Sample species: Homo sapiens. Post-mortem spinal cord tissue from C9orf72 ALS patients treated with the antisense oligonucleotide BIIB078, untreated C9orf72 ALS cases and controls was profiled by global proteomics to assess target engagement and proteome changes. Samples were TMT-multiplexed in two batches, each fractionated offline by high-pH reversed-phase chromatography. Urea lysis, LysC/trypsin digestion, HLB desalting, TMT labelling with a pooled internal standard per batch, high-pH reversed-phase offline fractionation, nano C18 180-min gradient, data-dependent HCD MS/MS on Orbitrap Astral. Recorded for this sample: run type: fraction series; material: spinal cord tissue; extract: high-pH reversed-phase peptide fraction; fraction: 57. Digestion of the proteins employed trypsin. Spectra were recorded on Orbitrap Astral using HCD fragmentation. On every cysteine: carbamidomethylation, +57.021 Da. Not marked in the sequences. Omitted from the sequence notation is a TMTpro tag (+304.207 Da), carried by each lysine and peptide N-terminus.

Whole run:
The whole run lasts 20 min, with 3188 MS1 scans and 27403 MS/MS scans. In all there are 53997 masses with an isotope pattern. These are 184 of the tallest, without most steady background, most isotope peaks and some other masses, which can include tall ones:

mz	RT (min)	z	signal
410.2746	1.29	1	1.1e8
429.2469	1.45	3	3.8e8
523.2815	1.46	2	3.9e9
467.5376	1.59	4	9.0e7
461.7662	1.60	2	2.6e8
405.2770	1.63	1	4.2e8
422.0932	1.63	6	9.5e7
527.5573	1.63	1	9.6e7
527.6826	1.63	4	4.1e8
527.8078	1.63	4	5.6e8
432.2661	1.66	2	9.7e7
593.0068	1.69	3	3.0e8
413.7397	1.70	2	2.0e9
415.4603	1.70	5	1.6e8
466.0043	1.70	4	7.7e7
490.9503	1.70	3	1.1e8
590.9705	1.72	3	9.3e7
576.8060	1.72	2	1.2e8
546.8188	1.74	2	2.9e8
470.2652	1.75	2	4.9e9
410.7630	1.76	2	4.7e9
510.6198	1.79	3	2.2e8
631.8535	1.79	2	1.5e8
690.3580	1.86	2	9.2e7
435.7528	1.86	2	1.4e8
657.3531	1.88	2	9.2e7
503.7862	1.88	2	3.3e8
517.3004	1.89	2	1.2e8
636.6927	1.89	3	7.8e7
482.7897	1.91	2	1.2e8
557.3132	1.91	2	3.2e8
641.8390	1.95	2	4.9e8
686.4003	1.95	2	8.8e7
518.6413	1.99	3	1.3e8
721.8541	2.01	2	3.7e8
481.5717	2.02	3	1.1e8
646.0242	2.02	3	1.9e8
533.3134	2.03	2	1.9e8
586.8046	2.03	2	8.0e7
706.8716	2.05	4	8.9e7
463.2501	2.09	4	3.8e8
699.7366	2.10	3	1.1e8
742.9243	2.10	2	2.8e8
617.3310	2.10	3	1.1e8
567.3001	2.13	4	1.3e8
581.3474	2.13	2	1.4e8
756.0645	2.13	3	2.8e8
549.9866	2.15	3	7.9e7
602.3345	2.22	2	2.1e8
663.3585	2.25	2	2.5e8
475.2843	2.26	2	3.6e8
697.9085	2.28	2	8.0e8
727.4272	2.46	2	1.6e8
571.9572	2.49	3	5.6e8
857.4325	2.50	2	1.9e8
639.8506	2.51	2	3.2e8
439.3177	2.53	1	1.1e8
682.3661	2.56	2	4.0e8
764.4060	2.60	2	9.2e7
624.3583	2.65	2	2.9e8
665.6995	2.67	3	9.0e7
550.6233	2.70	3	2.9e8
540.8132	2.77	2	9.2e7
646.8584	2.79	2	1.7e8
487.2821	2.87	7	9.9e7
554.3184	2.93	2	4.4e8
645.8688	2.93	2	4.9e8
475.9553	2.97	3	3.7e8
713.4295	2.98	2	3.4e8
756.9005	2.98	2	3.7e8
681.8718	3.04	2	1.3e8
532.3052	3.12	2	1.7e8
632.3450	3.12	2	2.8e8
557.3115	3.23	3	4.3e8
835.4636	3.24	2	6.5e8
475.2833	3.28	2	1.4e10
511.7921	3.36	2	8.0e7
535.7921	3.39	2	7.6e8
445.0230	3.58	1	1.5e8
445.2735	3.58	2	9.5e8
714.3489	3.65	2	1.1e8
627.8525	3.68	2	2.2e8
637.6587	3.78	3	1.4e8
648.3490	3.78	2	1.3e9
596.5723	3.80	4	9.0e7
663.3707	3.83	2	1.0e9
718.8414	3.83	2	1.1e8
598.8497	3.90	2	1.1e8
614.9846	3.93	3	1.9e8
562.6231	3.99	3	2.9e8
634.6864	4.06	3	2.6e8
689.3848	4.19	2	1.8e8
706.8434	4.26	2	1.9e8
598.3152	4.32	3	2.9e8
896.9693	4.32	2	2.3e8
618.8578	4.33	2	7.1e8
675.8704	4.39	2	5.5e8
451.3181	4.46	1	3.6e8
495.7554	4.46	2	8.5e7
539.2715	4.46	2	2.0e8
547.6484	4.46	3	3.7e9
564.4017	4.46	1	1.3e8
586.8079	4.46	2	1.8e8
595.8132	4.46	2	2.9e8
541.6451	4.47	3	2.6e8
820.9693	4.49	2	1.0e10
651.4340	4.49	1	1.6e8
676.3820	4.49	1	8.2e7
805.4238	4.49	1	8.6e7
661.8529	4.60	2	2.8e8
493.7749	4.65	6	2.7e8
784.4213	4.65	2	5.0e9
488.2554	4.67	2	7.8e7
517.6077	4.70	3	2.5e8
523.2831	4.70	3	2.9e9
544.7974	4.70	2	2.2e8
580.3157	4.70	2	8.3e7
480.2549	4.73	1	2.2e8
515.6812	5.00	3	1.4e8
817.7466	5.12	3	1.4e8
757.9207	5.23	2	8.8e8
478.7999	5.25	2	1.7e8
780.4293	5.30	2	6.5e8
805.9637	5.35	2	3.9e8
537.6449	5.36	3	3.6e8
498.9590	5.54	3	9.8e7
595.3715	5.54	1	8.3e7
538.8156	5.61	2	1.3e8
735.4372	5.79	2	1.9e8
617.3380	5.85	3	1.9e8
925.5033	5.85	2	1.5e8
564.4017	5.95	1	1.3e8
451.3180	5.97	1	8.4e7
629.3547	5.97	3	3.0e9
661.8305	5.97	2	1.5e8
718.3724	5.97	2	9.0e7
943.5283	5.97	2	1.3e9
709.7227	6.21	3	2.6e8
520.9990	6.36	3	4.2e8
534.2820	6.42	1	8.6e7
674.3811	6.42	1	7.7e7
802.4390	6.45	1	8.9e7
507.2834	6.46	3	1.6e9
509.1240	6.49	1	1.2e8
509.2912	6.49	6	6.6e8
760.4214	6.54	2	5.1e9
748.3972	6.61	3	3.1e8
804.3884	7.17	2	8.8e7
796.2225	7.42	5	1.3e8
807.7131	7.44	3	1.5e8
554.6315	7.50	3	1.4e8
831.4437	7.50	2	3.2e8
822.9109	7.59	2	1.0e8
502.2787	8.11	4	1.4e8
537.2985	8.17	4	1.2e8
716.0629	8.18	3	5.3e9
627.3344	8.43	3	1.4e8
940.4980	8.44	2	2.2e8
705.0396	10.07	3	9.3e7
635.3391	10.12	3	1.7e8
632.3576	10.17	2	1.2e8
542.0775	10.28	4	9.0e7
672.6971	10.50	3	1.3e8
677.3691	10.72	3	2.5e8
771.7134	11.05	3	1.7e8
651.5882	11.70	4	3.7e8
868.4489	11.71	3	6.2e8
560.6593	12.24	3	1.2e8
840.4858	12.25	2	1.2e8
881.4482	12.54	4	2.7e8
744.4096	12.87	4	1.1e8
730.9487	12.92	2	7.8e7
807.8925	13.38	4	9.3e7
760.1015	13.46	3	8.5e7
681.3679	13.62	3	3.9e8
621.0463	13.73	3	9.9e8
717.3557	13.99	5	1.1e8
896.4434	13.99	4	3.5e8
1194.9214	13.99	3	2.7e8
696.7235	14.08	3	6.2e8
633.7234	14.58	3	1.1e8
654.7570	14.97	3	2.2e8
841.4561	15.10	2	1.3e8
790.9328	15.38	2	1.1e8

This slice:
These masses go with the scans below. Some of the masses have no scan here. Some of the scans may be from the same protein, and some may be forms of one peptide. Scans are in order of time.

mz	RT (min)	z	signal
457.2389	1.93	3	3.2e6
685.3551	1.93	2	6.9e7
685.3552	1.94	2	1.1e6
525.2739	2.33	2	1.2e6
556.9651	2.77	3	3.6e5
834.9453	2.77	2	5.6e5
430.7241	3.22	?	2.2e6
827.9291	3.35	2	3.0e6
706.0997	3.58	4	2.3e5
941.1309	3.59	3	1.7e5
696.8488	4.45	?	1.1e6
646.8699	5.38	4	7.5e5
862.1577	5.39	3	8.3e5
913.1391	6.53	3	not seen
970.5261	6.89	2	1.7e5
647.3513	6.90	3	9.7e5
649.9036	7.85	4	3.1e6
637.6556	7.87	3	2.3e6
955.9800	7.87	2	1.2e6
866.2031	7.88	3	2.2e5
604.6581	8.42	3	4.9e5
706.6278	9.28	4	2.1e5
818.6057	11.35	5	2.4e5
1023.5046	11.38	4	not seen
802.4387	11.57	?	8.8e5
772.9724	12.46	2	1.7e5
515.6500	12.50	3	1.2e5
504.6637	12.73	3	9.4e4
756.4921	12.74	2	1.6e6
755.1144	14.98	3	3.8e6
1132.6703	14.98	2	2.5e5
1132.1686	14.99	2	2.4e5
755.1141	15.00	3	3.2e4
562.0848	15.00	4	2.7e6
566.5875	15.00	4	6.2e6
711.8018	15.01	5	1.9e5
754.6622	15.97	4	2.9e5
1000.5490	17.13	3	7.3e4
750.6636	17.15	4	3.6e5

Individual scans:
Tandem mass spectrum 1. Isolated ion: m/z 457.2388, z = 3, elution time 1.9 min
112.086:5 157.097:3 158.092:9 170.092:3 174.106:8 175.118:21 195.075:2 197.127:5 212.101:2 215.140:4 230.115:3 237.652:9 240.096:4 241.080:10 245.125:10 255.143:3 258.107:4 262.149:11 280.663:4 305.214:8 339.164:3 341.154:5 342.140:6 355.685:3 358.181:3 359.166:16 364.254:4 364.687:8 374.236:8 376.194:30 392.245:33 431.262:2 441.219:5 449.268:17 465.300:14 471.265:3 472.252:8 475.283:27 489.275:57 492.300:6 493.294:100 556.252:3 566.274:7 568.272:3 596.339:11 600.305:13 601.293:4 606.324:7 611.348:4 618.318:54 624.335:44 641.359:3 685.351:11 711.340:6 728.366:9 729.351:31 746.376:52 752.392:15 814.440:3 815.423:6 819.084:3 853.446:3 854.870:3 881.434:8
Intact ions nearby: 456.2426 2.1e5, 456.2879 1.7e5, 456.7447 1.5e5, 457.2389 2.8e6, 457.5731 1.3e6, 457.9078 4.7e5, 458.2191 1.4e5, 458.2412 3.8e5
Peptide: STMQELNSR [confident]
What each peak is:
mz,ion
112.086,immonium R-NH3
158.092,y1-NH3
175.118,y1
240.096,QE-H2O internal
245.125,y2-NH3
258.107,QE internal
262.149,y2
305.214,tag ion
358.181,y3-H2O
359.166,y3-NH3
364.254,a1
364.687,y6-H2O++
376.194,y3
392.245,b1
465.300,a2
471.265,y4-H2O
472.252,y4-NH3
475.283,b2-H2O
489.275,y4
493.294,b2
596.339,a3
600.305,y5-H2O
601.293,y5-NH3
606.324,b3-H2O
618.318,y5
624.335,b3
685.351,parent++
728.366,y6-H2O
729.351,y6-NH3
746.376,y6
752.392,b4
881.434,b5

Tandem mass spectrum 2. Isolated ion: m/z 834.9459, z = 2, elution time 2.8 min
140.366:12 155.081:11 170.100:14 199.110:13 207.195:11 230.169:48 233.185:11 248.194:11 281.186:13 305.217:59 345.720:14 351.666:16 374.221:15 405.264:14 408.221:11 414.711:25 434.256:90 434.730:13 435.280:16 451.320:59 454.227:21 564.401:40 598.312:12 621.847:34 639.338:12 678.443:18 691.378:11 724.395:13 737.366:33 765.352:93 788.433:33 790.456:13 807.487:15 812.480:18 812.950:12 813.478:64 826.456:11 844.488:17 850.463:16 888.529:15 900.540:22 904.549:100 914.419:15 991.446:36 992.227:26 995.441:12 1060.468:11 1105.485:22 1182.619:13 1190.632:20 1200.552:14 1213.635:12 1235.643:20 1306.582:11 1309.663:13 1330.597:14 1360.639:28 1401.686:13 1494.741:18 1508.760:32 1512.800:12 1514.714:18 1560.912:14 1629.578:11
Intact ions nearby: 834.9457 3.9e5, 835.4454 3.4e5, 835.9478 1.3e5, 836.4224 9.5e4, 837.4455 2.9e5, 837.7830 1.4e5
Peptide: ECGNPENLK [confident]
What each peak is:
mz,ion
434.256,b1
451.320,y1
454.227,PENL internal
564.401,y2
678.443,y3
765.352,b4
790.456,y4-NH3
807.487,y4
904.549,y5
991.446,b6
1105.485,b7
1200.552,b8-H2O
1235.643,y8

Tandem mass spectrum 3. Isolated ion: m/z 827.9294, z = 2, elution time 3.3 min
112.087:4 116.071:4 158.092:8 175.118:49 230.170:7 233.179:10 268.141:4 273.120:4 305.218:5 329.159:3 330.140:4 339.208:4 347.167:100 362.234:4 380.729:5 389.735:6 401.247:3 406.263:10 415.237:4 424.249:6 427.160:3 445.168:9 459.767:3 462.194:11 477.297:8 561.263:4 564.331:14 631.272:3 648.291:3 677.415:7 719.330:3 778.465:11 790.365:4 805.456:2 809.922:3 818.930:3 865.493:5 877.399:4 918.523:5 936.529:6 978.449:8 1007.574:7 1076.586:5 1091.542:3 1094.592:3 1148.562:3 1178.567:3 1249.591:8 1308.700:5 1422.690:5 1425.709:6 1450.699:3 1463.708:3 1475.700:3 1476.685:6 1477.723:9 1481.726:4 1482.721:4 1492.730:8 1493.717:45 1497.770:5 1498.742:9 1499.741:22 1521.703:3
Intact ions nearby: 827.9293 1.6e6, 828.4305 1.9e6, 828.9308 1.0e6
Peptide: TASLTSAASVDGN(deam)R [confident]
What each peak is:
mz,ion
112.087,immonium R-NH3
158.092,y1-NH3
175.118,y1
273.120,y2-NH3
329.159,y3-H2O
330.140,y3-NH3
347.167,y3
406.263,b1
445.168,y4-NH3
462.194,y4
477.297,b2
561.263,y5
564.331,b3
631.272,y6-NH3
648.291,y6
677.415,b4
719.330,y7
778.465,b5
790.365,y8
818.930,parent-H2O++
865.493,b6
877.399,y9
918.523,b7-H2O
936.529,b7
978.449,y10
1007.574,b8
1076.586,b9-H2O
1091.542,y11
1094.592,b9
1178.567,y12
1249.591,y13
1308.700,b11
1463.708,b13-NH3

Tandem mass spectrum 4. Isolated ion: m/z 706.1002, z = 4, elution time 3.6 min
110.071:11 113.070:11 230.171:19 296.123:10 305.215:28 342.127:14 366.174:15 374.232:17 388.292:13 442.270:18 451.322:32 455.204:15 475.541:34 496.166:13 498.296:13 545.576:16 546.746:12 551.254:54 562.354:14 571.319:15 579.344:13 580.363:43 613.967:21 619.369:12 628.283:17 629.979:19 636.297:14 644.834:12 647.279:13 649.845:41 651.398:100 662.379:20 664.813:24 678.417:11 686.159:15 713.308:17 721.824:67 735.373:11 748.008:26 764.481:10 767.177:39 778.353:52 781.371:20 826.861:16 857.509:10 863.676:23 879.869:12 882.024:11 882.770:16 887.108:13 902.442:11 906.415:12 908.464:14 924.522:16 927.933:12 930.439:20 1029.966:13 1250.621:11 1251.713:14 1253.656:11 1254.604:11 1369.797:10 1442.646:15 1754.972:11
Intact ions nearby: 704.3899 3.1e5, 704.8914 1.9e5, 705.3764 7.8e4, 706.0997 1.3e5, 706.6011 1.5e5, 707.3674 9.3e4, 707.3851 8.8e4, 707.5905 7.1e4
Peptide: HECQANGPEDLN(deam)RACIAEK [probable]
What each peak is:
mz,ion
110.071,immonium H
305.215,tag ion
342.127,PED internal
366.174,b3++
374.232,y4-NH3++
442.270,b1
451.322,y1
551.254,b7++
562.354,y2-H2O
571.319,b2
580.363,y2
651.398,y3
713.308,b10-NH3++
721.824,b10++
748.008,b17+++
764.481,y4
778.353,b11++
826.861,b12-H2O++
902.442,a5
924.522,y5
930.439,b5
1442.646,b10

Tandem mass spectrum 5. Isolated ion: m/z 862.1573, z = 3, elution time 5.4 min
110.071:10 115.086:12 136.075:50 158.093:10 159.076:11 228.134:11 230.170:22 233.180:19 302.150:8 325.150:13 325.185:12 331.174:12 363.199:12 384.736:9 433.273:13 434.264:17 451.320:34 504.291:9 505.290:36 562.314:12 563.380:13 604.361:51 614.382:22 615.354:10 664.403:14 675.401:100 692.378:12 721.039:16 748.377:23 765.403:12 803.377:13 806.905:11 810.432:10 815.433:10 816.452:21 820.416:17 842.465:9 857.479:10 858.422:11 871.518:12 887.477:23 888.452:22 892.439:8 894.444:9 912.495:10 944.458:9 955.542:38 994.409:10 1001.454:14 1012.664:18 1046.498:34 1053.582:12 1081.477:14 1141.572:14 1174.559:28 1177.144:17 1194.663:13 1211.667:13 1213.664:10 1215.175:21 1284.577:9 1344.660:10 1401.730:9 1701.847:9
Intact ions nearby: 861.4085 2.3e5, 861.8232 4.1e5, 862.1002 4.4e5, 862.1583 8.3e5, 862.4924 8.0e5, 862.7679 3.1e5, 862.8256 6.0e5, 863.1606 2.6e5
Peptide: EAVAPVQEESDLEKK [confident]
What each peak is:
mz,ion
325.185,PVQ internal
434.264,b1
451.320,y1
505.290,b2
563.380,y4++
604.361,b3
664.403,y6++
675.401,b4
857.479,y9++
871.518,b6
955.542,y11++
1012.664,y3
1701.847,b13

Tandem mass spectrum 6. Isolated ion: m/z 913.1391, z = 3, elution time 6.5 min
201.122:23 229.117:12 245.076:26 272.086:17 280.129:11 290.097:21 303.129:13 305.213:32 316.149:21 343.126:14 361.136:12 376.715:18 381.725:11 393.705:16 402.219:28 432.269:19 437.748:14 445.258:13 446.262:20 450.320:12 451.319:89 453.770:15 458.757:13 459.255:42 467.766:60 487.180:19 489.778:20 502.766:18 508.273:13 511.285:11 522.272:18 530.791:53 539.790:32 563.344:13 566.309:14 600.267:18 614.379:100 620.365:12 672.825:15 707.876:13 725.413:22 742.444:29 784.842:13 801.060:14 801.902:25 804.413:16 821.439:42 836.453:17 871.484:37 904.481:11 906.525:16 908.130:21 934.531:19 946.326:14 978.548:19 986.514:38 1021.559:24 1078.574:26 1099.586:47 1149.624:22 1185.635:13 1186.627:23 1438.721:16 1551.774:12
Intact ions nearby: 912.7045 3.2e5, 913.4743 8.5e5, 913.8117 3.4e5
Peptide: R(cit)TGSNISGASSDISLDEQYK [probable]
What each peak is:
mz,ion
201.122,IS internal
229.117,DI internal
245.076,DE internal
272.086,SSD-H2O internal
290.097,SSD internal
303.129,SGAS internal
305.213,tag ion
316.149,SDI internal
361.136,ASSD internal
402.219,b5-H2O++
451.319,y1
458.757,b6-H2O++
459.255,b6-NH3++
467.766,b6++
502.766,b7-NH3++
511.285,b7++
530.791,b8-H2O++
539.790,b8++
563.344,b2
566.309,b9-H2O++
614.379,y2
620.365,b3
707.876,y9++
725.413,y3-NH3
742.444,y3
804.413,b5-NH3
821.439,b5
871.484,y4
906.525,a6
934.531,b6
986.514,y5
1021.559,b7
1078.574,b8
1099.586,y6
1149.624,b9
1186.627,y7
1438.721,b12
1551.774,b13

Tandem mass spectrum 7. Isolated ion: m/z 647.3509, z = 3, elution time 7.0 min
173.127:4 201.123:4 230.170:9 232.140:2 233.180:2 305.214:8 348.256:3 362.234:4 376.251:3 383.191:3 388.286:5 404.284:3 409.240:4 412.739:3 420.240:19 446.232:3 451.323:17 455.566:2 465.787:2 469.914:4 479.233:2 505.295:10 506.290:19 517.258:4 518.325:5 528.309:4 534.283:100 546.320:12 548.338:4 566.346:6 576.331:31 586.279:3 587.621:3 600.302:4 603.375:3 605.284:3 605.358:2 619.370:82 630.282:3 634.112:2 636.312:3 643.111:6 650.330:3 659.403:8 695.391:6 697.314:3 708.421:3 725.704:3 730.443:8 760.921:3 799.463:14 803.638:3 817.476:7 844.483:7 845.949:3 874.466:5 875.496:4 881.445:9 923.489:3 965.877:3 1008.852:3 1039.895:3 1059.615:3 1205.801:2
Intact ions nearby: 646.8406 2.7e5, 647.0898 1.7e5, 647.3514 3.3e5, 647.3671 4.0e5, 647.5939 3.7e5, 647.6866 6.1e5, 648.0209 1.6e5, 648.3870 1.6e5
Peptide: GPSLASLEGEEDK [confident]
What each peak is:
mz,ion
305.214,tag ion
362.234,b1
451.323,y1
518.325,a3
528.309,b3-H2O
546.320,b3
548.338,y2-H2O
566.346,y2
659.403,b4
695.391,y3
730.443,b5
799.463,b6-H2O
817.476,b6
881.445,y5
1059.615,b8

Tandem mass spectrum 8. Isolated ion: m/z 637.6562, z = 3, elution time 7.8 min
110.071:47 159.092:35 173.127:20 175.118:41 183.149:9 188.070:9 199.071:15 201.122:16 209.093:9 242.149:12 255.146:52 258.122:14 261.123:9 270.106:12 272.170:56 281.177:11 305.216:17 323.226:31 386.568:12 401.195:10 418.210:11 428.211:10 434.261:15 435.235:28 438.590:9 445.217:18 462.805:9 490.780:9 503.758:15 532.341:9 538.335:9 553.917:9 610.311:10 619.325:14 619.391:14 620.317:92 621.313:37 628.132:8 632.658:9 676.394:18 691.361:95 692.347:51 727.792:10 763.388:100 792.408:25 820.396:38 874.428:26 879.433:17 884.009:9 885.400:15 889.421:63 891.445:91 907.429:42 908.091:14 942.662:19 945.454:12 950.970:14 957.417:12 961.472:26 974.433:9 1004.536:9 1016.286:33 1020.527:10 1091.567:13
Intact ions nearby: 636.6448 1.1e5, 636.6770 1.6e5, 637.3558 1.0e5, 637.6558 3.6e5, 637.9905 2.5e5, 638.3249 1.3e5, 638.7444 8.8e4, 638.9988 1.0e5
Peptide: EADAESLQAAWYPR [confident]
What each peak is:
mz,ion
159.092,immonium W
173.127,SL-CO internal
175.118,y1
201.122,SL internal
242.149,LQ internal
255.146,y2-NH3
258.122,AW internal
261.123,YP internal
272.170,y2
305.216,tag ion
418.210,y3-NH3
434.261,b1
435.235,y3
620.317,b3
621.313,y4
691.361,b4
692.347,y5
763.388,y6
792.408,a5
820.396,b5
874.428,y7-NH3
879.433,a6
889.421,b6-H2O
891.445,y7
907.429,b6
1004.536,y8
1020.527,b7
1091.567,y9

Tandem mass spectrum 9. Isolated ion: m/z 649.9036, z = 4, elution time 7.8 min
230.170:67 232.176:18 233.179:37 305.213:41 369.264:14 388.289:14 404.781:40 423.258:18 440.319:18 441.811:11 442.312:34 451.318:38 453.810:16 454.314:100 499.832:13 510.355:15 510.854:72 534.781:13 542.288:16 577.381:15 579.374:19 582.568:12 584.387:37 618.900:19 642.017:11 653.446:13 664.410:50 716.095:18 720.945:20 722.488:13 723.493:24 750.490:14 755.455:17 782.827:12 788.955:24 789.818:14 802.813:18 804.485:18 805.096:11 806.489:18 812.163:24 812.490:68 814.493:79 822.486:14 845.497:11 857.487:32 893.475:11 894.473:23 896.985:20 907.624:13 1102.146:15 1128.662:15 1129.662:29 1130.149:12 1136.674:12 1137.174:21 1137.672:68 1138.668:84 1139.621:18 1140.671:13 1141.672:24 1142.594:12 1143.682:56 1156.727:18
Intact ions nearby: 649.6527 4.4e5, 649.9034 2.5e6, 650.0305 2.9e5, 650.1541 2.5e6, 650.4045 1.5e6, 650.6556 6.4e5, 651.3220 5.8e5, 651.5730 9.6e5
Peptide: KAVIFCLSADKK [confident]
What each peak is:
mz,ion
305.213,tag ion
369.264,b1++
404.781,b2++
442.312,y2++
451.318,y1
454.314,b3++
499.832,y3++
510.854,b4++
584.387,b5++
664.410,b6++
716.095,b11+++
720.945,b7++
755.455,b8-H2O++
788.955,y8++
845.497,y9++
857.487,b10++
907.624,b3
1156.727,y5

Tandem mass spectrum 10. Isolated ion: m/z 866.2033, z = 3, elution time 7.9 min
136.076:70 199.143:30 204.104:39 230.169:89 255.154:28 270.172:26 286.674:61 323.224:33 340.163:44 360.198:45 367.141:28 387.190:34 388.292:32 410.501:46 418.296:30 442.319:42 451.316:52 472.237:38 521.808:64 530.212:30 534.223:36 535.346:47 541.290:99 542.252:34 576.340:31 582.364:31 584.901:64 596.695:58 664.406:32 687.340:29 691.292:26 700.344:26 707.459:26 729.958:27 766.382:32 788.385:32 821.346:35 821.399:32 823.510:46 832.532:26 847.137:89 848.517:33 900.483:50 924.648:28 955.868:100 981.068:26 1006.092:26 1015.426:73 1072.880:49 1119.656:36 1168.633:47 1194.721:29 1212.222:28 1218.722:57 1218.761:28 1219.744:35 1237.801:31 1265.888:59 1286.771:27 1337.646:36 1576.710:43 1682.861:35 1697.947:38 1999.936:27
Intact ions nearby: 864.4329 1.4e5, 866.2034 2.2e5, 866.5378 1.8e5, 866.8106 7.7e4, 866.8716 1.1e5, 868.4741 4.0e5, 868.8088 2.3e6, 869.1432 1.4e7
The same neutral mass as scan 9, in a different charge state and at about the same time. Recurring here: scan 9's b6++, y1 and y2++.
Peptide: KAVIFCLSADKK [probable]
What each peak is:
mz,ion
442.319,y2++
451.316,y1
535.346,y4++
664.406,b6++

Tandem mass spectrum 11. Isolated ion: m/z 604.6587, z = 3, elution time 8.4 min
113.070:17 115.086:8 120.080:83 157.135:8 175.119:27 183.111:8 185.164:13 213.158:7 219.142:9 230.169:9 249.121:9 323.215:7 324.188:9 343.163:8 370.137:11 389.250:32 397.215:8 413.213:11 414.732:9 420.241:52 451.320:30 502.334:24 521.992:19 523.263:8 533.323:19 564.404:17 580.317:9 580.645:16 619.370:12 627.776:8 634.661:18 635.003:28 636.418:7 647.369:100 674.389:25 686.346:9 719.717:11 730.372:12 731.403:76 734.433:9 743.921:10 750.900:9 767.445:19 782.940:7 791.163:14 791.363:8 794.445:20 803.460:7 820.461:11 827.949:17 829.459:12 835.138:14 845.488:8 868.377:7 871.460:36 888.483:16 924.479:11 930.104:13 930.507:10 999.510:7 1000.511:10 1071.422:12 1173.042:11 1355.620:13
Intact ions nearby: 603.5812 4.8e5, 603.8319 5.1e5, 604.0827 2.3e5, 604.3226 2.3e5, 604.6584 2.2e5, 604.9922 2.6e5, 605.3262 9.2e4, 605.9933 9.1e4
Peptide: DLNFERGGDITLR selected as M+2 [probable]
What each peak is:
mz,ion
120.080,immonium F
175.119,y1
343.163,GGDI internal
389.250,y3
420.241,b1
502.334,y4
533.323,b2
619.370,a3
647.369,b3
674.389,y6
731.403,y7

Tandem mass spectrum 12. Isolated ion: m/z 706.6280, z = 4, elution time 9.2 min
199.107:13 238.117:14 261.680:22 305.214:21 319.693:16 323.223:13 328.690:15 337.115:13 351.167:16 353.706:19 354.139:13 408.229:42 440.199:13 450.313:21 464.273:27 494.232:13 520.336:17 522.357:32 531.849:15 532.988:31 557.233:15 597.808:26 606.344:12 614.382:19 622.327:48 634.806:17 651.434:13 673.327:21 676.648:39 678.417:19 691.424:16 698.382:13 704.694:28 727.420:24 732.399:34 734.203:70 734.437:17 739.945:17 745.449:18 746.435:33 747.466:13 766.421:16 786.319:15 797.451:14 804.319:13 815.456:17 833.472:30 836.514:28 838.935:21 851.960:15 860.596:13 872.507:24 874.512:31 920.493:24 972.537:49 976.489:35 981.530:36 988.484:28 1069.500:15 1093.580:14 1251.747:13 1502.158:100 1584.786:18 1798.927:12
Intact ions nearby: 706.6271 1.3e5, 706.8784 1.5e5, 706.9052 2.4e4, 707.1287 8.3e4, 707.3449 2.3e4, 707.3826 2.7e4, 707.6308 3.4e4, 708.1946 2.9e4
Peptide: AELQSIEEGVQGQQDALNSAK [probable]
What each peak is:
mz,ion
261.680,y2++
305.214,tag ion
353.706,y4-NH3++
522.357,y2
732.399,y11++
746.435,b4
815.456,b5-H2O
833.472,b5
836.514,y5

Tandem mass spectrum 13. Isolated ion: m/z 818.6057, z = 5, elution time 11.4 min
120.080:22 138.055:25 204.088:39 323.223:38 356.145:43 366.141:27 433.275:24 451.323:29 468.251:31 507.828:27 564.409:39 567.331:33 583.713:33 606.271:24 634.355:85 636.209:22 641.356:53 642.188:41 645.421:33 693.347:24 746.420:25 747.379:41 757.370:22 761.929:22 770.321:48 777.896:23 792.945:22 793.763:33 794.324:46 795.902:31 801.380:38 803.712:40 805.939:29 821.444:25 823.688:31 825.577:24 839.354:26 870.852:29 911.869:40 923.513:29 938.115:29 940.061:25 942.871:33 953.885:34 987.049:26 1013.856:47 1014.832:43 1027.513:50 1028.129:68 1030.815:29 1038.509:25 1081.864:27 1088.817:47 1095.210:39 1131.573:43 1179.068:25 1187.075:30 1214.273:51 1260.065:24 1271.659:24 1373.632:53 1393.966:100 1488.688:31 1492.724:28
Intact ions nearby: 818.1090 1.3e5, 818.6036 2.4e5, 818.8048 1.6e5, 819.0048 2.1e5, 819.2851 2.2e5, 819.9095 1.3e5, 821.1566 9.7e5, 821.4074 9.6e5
Peptide: NILPEEICNAEEDDDSNLEHLHLENNYIK [possible]
What each peak is:
mz,ion
451.323,y1
564.409,y2
645.421,b3
792.945,y10++
1187.075,y17++
1488.688,y22++

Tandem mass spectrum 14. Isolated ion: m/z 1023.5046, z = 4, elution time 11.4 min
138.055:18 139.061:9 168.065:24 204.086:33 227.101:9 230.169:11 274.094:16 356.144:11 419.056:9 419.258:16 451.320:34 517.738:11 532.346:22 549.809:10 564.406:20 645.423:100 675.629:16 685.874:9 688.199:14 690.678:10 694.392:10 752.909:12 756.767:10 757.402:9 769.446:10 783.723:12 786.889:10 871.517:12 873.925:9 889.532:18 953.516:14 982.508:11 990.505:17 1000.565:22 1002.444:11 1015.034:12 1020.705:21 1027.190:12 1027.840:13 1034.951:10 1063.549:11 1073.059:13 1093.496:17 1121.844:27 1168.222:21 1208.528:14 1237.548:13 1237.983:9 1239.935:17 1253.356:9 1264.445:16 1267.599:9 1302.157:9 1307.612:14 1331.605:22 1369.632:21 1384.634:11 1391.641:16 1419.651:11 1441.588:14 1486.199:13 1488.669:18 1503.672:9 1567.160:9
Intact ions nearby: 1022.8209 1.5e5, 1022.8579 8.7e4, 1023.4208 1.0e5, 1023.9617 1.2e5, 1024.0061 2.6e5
Peptide: NILPEEICNAEEDDDSNLEHLHLENNYIK selected as M+2 [probable]
What each peak is:
mz,ion
356.144,PEE internal
419.258,b1
451.320,y1
532.346,b2
564.406,y2
645.423,b3
871.517,b5
1000.565,b6
1063.549,y15-NH3++
1307.612,y19-NH3++
1369.632,b21-NH3++
1488.669,y22++

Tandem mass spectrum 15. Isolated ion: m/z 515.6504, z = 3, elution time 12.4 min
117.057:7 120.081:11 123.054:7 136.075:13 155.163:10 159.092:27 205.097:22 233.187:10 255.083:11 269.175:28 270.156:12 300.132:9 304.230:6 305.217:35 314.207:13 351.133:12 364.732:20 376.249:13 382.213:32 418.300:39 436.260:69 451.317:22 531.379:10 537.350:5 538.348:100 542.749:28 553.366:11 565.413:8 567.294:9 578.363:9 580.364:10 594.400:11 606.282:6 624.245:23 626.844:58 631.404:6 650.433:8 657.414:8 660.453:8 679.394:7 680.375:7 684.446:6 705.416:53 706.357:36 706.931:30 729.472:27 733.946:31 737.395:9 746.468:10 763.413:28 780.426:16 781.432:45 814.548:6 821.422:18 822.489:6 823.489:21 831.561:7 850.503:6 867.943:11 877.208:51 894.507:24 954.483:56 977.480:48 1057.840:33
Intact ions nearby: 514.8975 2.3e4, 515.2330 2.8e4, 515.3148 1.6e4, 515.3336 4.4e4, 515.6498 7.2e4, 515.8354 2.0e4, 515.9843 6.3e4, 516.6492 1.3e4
Peptide: MMLTLISK [confident]
What each peak is:
mz,ion
314.207,LIS internal
436.260,b1
451.317,y1
538.348,y2
567.294,b2
680.375,b3
763.413,b4-H2O
781.432,b4
894.507,b5

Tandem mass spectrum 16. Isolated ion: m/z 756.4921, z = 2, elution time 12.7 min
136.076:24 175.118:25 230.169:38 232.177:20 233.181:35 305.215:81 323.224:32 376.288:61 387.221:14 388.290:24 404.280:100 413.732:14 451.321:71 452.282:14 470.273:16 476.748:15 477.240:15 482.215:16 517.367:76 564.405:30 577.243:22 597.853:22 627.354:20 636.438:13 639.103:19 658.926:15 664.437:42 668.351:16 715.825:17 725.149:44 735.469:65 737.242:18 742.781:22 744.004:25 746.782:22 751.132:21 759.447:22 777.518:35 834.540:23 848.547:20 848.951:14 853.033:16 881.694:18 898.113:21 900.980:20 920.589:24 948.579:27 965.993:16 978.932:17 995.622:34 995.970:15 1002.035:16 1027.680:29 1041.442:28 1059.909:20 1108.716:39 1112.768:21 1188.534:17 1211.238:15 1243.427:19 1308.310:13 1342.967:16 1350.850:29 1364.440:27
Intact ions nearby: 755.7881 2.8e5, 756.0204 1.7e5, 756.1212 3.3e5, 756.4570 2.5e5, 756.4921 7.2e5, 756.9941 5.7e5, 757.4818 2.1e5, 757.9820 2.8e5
Peptide: VLFLGNLK [confident]
What each peak is:
mz,ion
305.215,tag ion
376.288,a1
404.280,b1
451.321,y1
517.367,b2
564.405,y2
636.438,a3
664.437,b3
735.469,y4
777.518,b4
834.540,b5
848.547,y5
920.589,a6
948.579,b6
995.622,y6
1108.716,y7

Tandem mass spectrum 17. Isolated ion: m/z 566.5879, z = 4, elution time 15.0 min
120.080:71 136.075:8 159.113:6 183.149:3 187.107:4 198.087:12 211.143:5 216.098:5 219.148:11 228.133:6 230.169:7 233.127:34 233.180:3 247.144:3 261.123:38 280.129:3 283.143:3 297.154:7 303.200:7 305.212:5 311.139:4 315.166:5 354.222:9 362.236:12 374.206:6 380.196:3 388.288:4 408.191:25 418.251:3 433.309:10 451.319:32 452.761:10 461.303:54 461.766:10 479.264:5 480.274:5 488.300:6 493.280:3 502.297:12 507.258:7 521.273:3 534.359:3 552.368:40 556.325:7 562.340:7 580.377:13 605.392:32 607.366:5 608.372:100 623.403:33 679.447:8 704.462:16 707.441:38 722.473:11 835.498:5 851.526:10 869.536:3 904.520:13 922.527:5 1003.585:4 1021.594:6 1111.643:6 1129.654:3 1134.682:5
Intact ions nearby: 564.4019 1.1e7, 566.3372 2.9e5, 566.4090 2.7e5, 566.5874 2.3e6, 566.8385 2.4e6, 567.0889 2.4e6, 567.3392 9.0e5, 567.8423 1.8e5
Peptide: GVFVQSVLPYFVATK [confident]
What each peak is:
mz,ion
120.080,immonium F
136.075,immonium Y
159.113,SV-CO internal
183.149,LP-CO internal
187.107,SV internal
198.087,QS-H2O internal
211.143,LP internal
216.098,QS internal
219.148,VF-CO internal
228.133,VQ internal
233.127,PY-CO internal
247.144,VF internal
261.123,PY internal
283.143,YF-CO internal
297.154,VQS-H2O internal
303.200,y3-H2O++
305.212,tag ion
311.139,YF internal
315.166,VQS internal
362.236,b1
374.206,LPY internal
408.191,PYF internal
433.309,a2
451.319,y1
461.303,b2
507.258,PYFV internal
521.273,LPYF internal
534.359,y2-H2O
552.368,y2
556.325,y7-H2O++
580.377,a3
605.392,y3-H2O
608.372,b3
623.403,y3
679.447,a4
704.462,y4-H2O
707.441,b4
722.473,y4
835.498,b5
851.526,y5-H2O
869.536,y5
904.520,b6-H2O
922.527,b6
1003.585,b7-H2O
1021.594,b7
1111.643,y7-H2O
1129.654,y7
1134.682,b8

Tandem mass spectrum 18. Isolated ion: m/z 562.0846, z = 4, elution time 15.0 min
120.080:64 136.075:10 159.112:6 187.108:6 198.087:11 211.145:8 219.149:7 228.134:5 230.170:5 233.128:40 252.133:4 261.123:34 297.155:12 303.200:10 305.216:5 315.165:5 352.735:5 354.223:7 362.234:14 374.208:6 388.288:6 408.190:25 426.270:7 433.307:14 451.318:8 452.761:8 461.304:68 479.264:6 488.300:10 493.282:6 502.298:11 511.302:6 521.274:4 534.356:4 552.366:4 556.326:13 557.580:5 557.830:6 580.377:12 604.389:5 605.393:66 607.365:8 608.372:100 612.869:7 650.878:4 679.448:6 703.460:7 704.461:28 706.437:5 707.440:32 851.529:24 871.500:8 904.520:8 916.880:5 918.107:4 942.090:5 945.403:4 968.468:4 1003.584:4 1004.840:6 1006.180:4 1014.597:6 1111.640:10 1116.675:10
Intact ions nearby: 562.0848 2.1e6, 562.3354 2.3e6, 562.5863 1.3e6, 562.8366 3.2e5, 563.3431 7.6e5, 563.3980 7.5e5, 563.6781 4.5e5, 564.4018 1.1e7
Relative to scan 17, the neutral mass is about 18.01 Da lighter. The peaks in common include scan 17's b1, b2, b3, b4 and y1. Shifted by that mass: scan 17's y2 to 534.356, y3 to 605.393, y4 to 704.461, y5 to 851.529, y7 to 1111.640.
Peptide: GVFVQSVLPYFVAT(-h2o)K [likely]
What each peak is:
mz,ion
120.080,immonium F
136.075,immonium Y
159.112,SV-CO internal
187.108,SV internal
211.145,LP internal
228.134,VQ internal
233.128,PY-CO internal
261.123,PY internal
297.155,VQS-H2O internal
303.200,y3++
305.216,tag ion
315.165,VQS internal
352.735,y4++
362.234,b1
374.208,LPY internal
408.190,PYF internal
426.270,y5++
433.307,a2
451.318,y1
461.304,b2
521.274,LPYF internal
534.356,y2
556.326,y7++
557.580,parent-H2O++++
557.830,parent-NH3++++
580.377,a3
605.393,y3
608.372,b3
612.869,y8++
679.448,a4
704.461,y4
707.440,b4
851.529,y5
904.520,b6-H2O
1003.584,b7-H2O
1014.597,y6
1111.640,y7
1116.675,b8-H2O

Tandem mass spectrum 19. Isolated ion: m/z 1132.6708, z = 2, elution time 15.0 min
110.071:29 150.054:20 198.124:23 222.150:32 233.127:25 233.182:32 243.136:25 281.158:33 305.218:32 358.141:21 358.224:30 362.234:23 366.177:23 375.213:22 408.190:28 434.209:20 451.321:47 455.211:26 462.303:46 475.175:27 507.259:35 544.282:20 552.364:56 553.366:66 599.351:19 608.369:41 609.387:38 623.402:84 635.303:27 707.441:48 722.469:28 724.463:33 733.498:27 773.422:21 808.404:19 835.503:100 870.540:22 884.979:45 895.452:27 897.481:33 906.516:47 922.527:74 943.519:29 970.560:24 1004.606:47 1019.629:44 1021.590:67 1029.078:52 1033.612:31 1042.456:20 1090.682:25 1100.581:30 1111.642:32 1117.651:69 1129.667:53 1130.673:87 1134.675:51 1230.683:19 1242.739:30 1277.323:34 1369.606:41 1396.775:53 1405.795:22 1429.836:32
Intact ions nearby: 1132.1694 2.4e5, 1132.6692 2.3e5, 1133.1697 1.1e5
Peptide: GVFVQSVLPYFVATK selected as M+1 [confident]
What each peak is:
mz,ion
362.234,b1
408.190,PYF internal
451.321,y1
507.259,PYFV internal
552.364,y2
553.366,y2 M+1
608.369,b3
623.402,y3
707.441,b4
722.469,y4
835.503,b5
922.527,b6
1021.590,b7
1111.642,y7-H2O
1117.651,b8-NH3
1129.667,y7
1130.673,y7 M+1
1134.675,b8
1242.739,y8

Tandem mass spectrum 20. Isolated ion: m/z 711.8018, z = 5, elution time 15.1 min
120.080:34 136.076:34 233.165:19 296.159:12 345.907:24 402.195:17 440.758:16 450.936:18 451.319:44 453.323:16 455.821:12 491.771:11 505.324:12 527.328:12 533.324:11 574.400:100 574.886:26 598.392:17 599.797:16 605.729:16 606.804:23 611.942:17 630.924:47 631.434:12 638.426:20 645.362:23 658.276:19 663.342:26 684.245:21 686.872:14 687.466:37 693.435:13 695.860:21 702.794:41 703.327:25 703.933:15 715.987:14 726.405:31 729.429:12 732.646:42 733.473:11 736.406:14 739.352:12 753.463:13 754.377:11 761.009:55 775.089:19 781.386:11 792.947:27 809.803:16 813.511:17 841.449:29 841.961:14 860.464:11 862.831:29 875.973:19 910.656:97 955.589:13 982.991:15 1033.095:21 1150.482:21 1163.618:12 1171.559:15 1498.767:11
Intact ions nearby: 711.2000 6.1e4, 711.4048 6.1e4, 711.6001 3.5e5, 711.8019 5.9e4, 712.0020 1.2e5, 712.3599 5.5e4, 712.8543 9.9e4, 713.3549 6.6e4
Peptide: unassigned

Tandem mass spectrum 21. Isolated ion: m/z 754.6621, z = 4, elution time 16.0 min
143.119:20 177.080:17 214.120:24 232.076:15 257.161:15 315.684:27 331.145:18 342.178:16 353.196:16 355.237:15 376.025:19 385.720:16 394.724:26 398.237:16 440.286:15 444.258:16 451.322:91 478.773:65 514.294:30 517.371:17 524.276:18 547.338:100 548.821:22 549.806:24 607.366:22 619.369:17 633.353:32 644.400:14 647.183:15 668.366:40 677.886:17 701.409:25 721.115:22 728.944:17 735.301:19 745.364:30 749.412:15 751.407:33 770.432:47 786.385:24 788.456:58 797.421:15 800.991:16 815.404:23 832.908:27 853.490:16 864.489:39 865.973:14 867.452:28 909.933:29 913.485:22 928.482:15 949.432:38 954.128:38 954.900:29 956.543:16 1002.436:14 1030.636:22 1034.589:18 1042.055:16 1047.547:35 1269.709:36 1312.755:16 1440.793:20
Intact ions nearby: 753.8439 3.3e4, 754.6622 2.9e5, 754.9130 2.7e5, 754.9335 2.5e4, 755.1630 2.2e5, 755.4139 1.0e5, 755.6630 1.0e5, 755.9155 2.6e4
Peptide: LEPGSVCAVFGLGGVGLAVIM(ox)GCK [probable]
What each peak is:
mz,ion
214.120,GGV internal
331.145,VCA internal
451.322,y1
547.338,b2
549.806,y7++
644.400,b3
668.366,y3
701.409,b4
751.407,y4-CH4SO
770.432,b5-H2O
788.456,b5
815.404,y4
864.489,y5-CH4SO
928.482,y5
1047.547,b7

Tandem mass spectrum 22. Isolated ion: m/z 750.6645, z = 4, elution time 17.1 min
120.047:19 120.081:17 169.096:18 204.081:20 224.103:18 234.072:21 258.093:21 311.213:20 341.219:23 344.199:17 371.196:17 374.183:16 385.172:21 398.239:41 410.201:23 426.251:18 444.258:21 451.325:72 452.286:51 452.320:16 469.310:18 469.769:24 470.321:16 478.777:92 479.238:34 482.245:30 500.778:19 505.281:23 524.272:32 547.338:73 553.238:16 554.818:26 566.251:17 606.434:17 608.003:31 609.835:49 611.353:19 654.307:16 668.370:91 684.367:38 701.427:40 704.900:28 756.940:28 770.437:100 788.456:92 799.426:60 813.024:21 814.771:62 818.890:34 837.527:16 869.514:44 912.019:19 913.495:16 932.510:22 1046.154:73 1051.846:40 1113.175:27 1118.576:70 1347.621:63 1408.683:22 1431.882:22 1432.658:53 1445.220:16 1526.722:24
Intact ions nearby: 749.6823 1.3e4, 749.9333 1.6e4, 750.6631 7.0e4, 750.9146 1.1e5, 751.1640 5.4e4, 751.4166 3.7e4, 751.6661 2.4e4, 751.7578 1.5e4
Compared with scan 21, this peptide measures about 15.99 Da lighter. Shared peaks include that scan's b2, b5, y1 and y3. Shifted by that mass: that scan's y4 to 799.426.
Peptide: LEPGSVCAVFGLGGVGLAVIMGCK [probable]
What each peak is:
mz,ion
120.081,immonium F
341.219,VGLA internal
344.199,VIM internal
451.325,y1
547.338,b2
611.353,y2
668.370,y3
701.427,b4
704.900,y11++
770.437,b5-H2O
788.456,b5
799.426,y4
869.514,b6-H2O
1118.576,b8

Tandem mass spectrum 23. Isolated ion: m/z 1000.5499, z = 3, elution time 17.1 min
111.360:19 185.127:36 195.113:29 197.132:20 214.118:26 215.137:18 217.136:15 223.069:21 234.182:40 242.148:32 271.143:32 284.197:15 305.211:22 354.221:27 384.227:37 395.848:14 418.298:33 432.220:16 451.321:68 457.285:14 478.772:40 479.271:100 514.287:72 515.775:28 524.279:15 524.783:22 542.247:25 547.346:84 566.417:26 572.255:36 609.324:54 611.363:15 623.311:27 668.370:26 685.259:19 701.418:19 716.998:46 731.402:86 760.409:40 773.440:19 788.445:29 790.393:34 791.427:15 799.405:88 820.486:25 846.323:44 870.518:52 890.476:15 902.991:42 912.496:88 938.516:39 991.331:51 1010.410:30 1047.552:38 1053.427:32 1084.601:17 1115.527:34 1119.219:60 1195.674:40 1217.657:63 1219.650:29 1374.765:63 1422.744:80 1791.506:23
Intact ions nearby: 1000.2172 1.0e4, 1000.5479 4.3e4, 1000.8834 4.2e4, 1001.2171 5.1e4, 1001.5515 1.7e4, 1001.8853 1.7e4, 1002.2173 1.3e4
Same neutral mass as scan 22, in a different charge state and at about the same time. Shared peaks include that scan's b2, b4, b5, y1 and y3.
Peptide: LEPGSVCAVFGLGGVGLAVIMGCK [probable]
What each peak is:
mz,ion
214.118,GGV internal
242.148,GLA internal
284.197,LAV internal
418.298,b1
451.321,y1
547.346,b2
668.370,y3
701.418,b4
788.445,b5
799.405,y4
912.496,y5
1047.552,b7
1195.674,y8
1217.657,b9

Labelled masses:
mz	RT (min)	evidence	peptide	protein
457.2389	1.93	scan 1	STMQELNSR	KRT9 (or a close relative), a contaminant
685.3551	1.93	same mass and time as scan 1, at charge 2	STMQELNSR	KRT9 (or a close relative), a contaminant
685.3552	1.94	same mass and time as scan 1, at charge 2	STMQELNSR	KRT9 (or a close relative), a contaminant
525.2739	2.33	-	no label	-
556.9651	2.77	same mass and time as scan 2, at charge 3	ECGNPENLK	LEMD2
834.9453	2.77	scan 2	ECGNPENLK	LEMD2
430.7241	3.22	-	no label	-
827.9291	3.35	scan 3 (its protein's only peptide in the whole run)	TASLTSAASVDGN(deam)R	NDRG2 (rests on one peptide)
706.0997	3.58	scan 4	HECQANGPEDLN(deam)RACIAEK	DSTN
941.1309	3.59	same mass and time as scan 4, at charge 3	HECQANGPEDLN(deam)RACIAEK	DSTN
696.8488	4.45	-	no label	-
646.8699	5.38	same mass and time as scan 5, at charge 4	EAVAPVQEESDLEKK	DYNC1I2
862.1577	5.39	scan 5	EAVAPVQEESDLEKK	DYNC1I2
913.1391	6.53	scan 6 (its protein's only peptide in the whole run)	R(cit)TGSNISGASSDISLDEQYK	OSBP (rests on one peptide)
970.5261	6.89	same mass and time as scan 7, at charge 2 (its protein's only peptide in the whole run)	GPSLASLEGEEDK	AKAP1 (rests on one peptide)
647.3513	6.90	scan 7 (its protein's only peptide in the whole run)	GPSLASLEGEEDK	AKAP1 (rests on one peptide)
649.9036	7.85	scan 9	KAVIFCLSADKK	DSTN
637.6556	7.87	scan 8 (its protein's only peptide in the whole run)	EADAESLQAAWYPR	NUDT18 (rests on one peptide)
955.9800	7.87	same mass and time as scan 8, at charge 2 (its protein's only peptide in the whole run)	EADAESLQAAWYPR	NUDT18 (rests on one peptide)
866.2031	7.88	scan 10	KAVIFCLSADKK	DSTN
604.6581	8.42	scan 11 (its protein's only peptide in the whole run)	DLNFERGGDITLR selected as M+2	NDRG2 (rests on one peptide)
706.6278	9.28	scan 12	AELQSIEEGVQGQQDALNSAK	COG1
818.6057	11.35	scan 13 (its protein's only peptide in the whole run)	NILPEEICNAEEDDDSNLEHLHLENNYIK (uncertain)	ECM2, if the peptide is right (rests on one peptide)
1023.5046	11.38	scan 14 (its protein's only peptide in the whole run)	NILPEEICNAEEDDDSNLEHLHLENNYIK selected as M+2	ECM2 (rests on one peptide)
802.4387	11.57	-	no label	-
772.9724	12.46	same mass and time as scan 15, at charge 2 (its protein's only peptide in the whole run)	MMLTLISK	SPAG1 (rests on one peptide)
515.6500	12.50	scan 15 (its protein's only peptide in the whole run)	MMLTLISK	SPAG1 (rests on one peptide)
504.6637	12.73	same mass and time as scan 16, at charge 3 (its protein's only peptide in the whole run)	VLFLGNLK	CORO2A (rests on one peptide)
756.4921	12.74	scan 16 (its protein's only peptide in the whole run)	VLFLGNLK	CORO2A (rests on one peptide)
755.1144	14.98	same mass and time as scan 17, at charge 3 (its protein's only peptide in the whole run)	GVFVQSVLPYFVATK	HSD17B12 (rests on one peptide)
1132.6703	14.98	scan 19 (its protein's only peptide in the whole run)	GVFVQSVLPYFVATK selected as M+1	HSD17B12 (rests on one peptide)
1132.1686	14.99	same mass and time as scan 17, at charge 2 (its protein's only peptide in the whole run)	GVFVQSVLPYFVATK	HSD17B12 (rests on one peptide)
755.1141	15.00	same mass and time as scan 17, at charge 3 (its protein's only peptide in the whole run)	GVFVQSVLPYFVATK	HSD17B12 (rests on one peptide)
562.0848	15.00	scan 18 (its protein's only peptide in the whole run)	GVFVQSVLPYFVAT(-h2o)K (uncertain)	HSD17B12, if the peptide is right (rests on one peptide)
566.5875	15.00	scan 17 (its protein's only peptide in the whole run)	GVFVQSVLPYFVATK	HSD17B12 (rests on one peptide)
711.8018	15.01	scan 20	no label	-
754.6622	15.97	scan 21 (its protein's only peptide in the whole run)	LEPGSVCAVFGLGGVGLAVIM(ox)GCK	ADH5 (rests on one peptide)
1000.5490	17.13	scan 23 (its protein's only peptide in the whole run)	LEPGSVCAVFGLGGVGLAVIMGCK	ADH5 (rests on one peptide)
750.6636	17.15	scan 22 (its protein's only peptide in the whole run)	LEPGSVCAVFGLGGVGLAVIMGCK	ADH5 (rests on one peptide)

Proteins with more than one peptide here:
- Scans 3 and 11: 2 peptides of Protein NDRG2 (NDRG2, Q9UN36). These scans cover residues 242-254 and 330-343 of its 371 residues.
- Scans 4, 9 and 10: 2 peptides of Destrin (DSTN, P60981). These scans cover residues 34-45 and 133-151 of its 165 residues.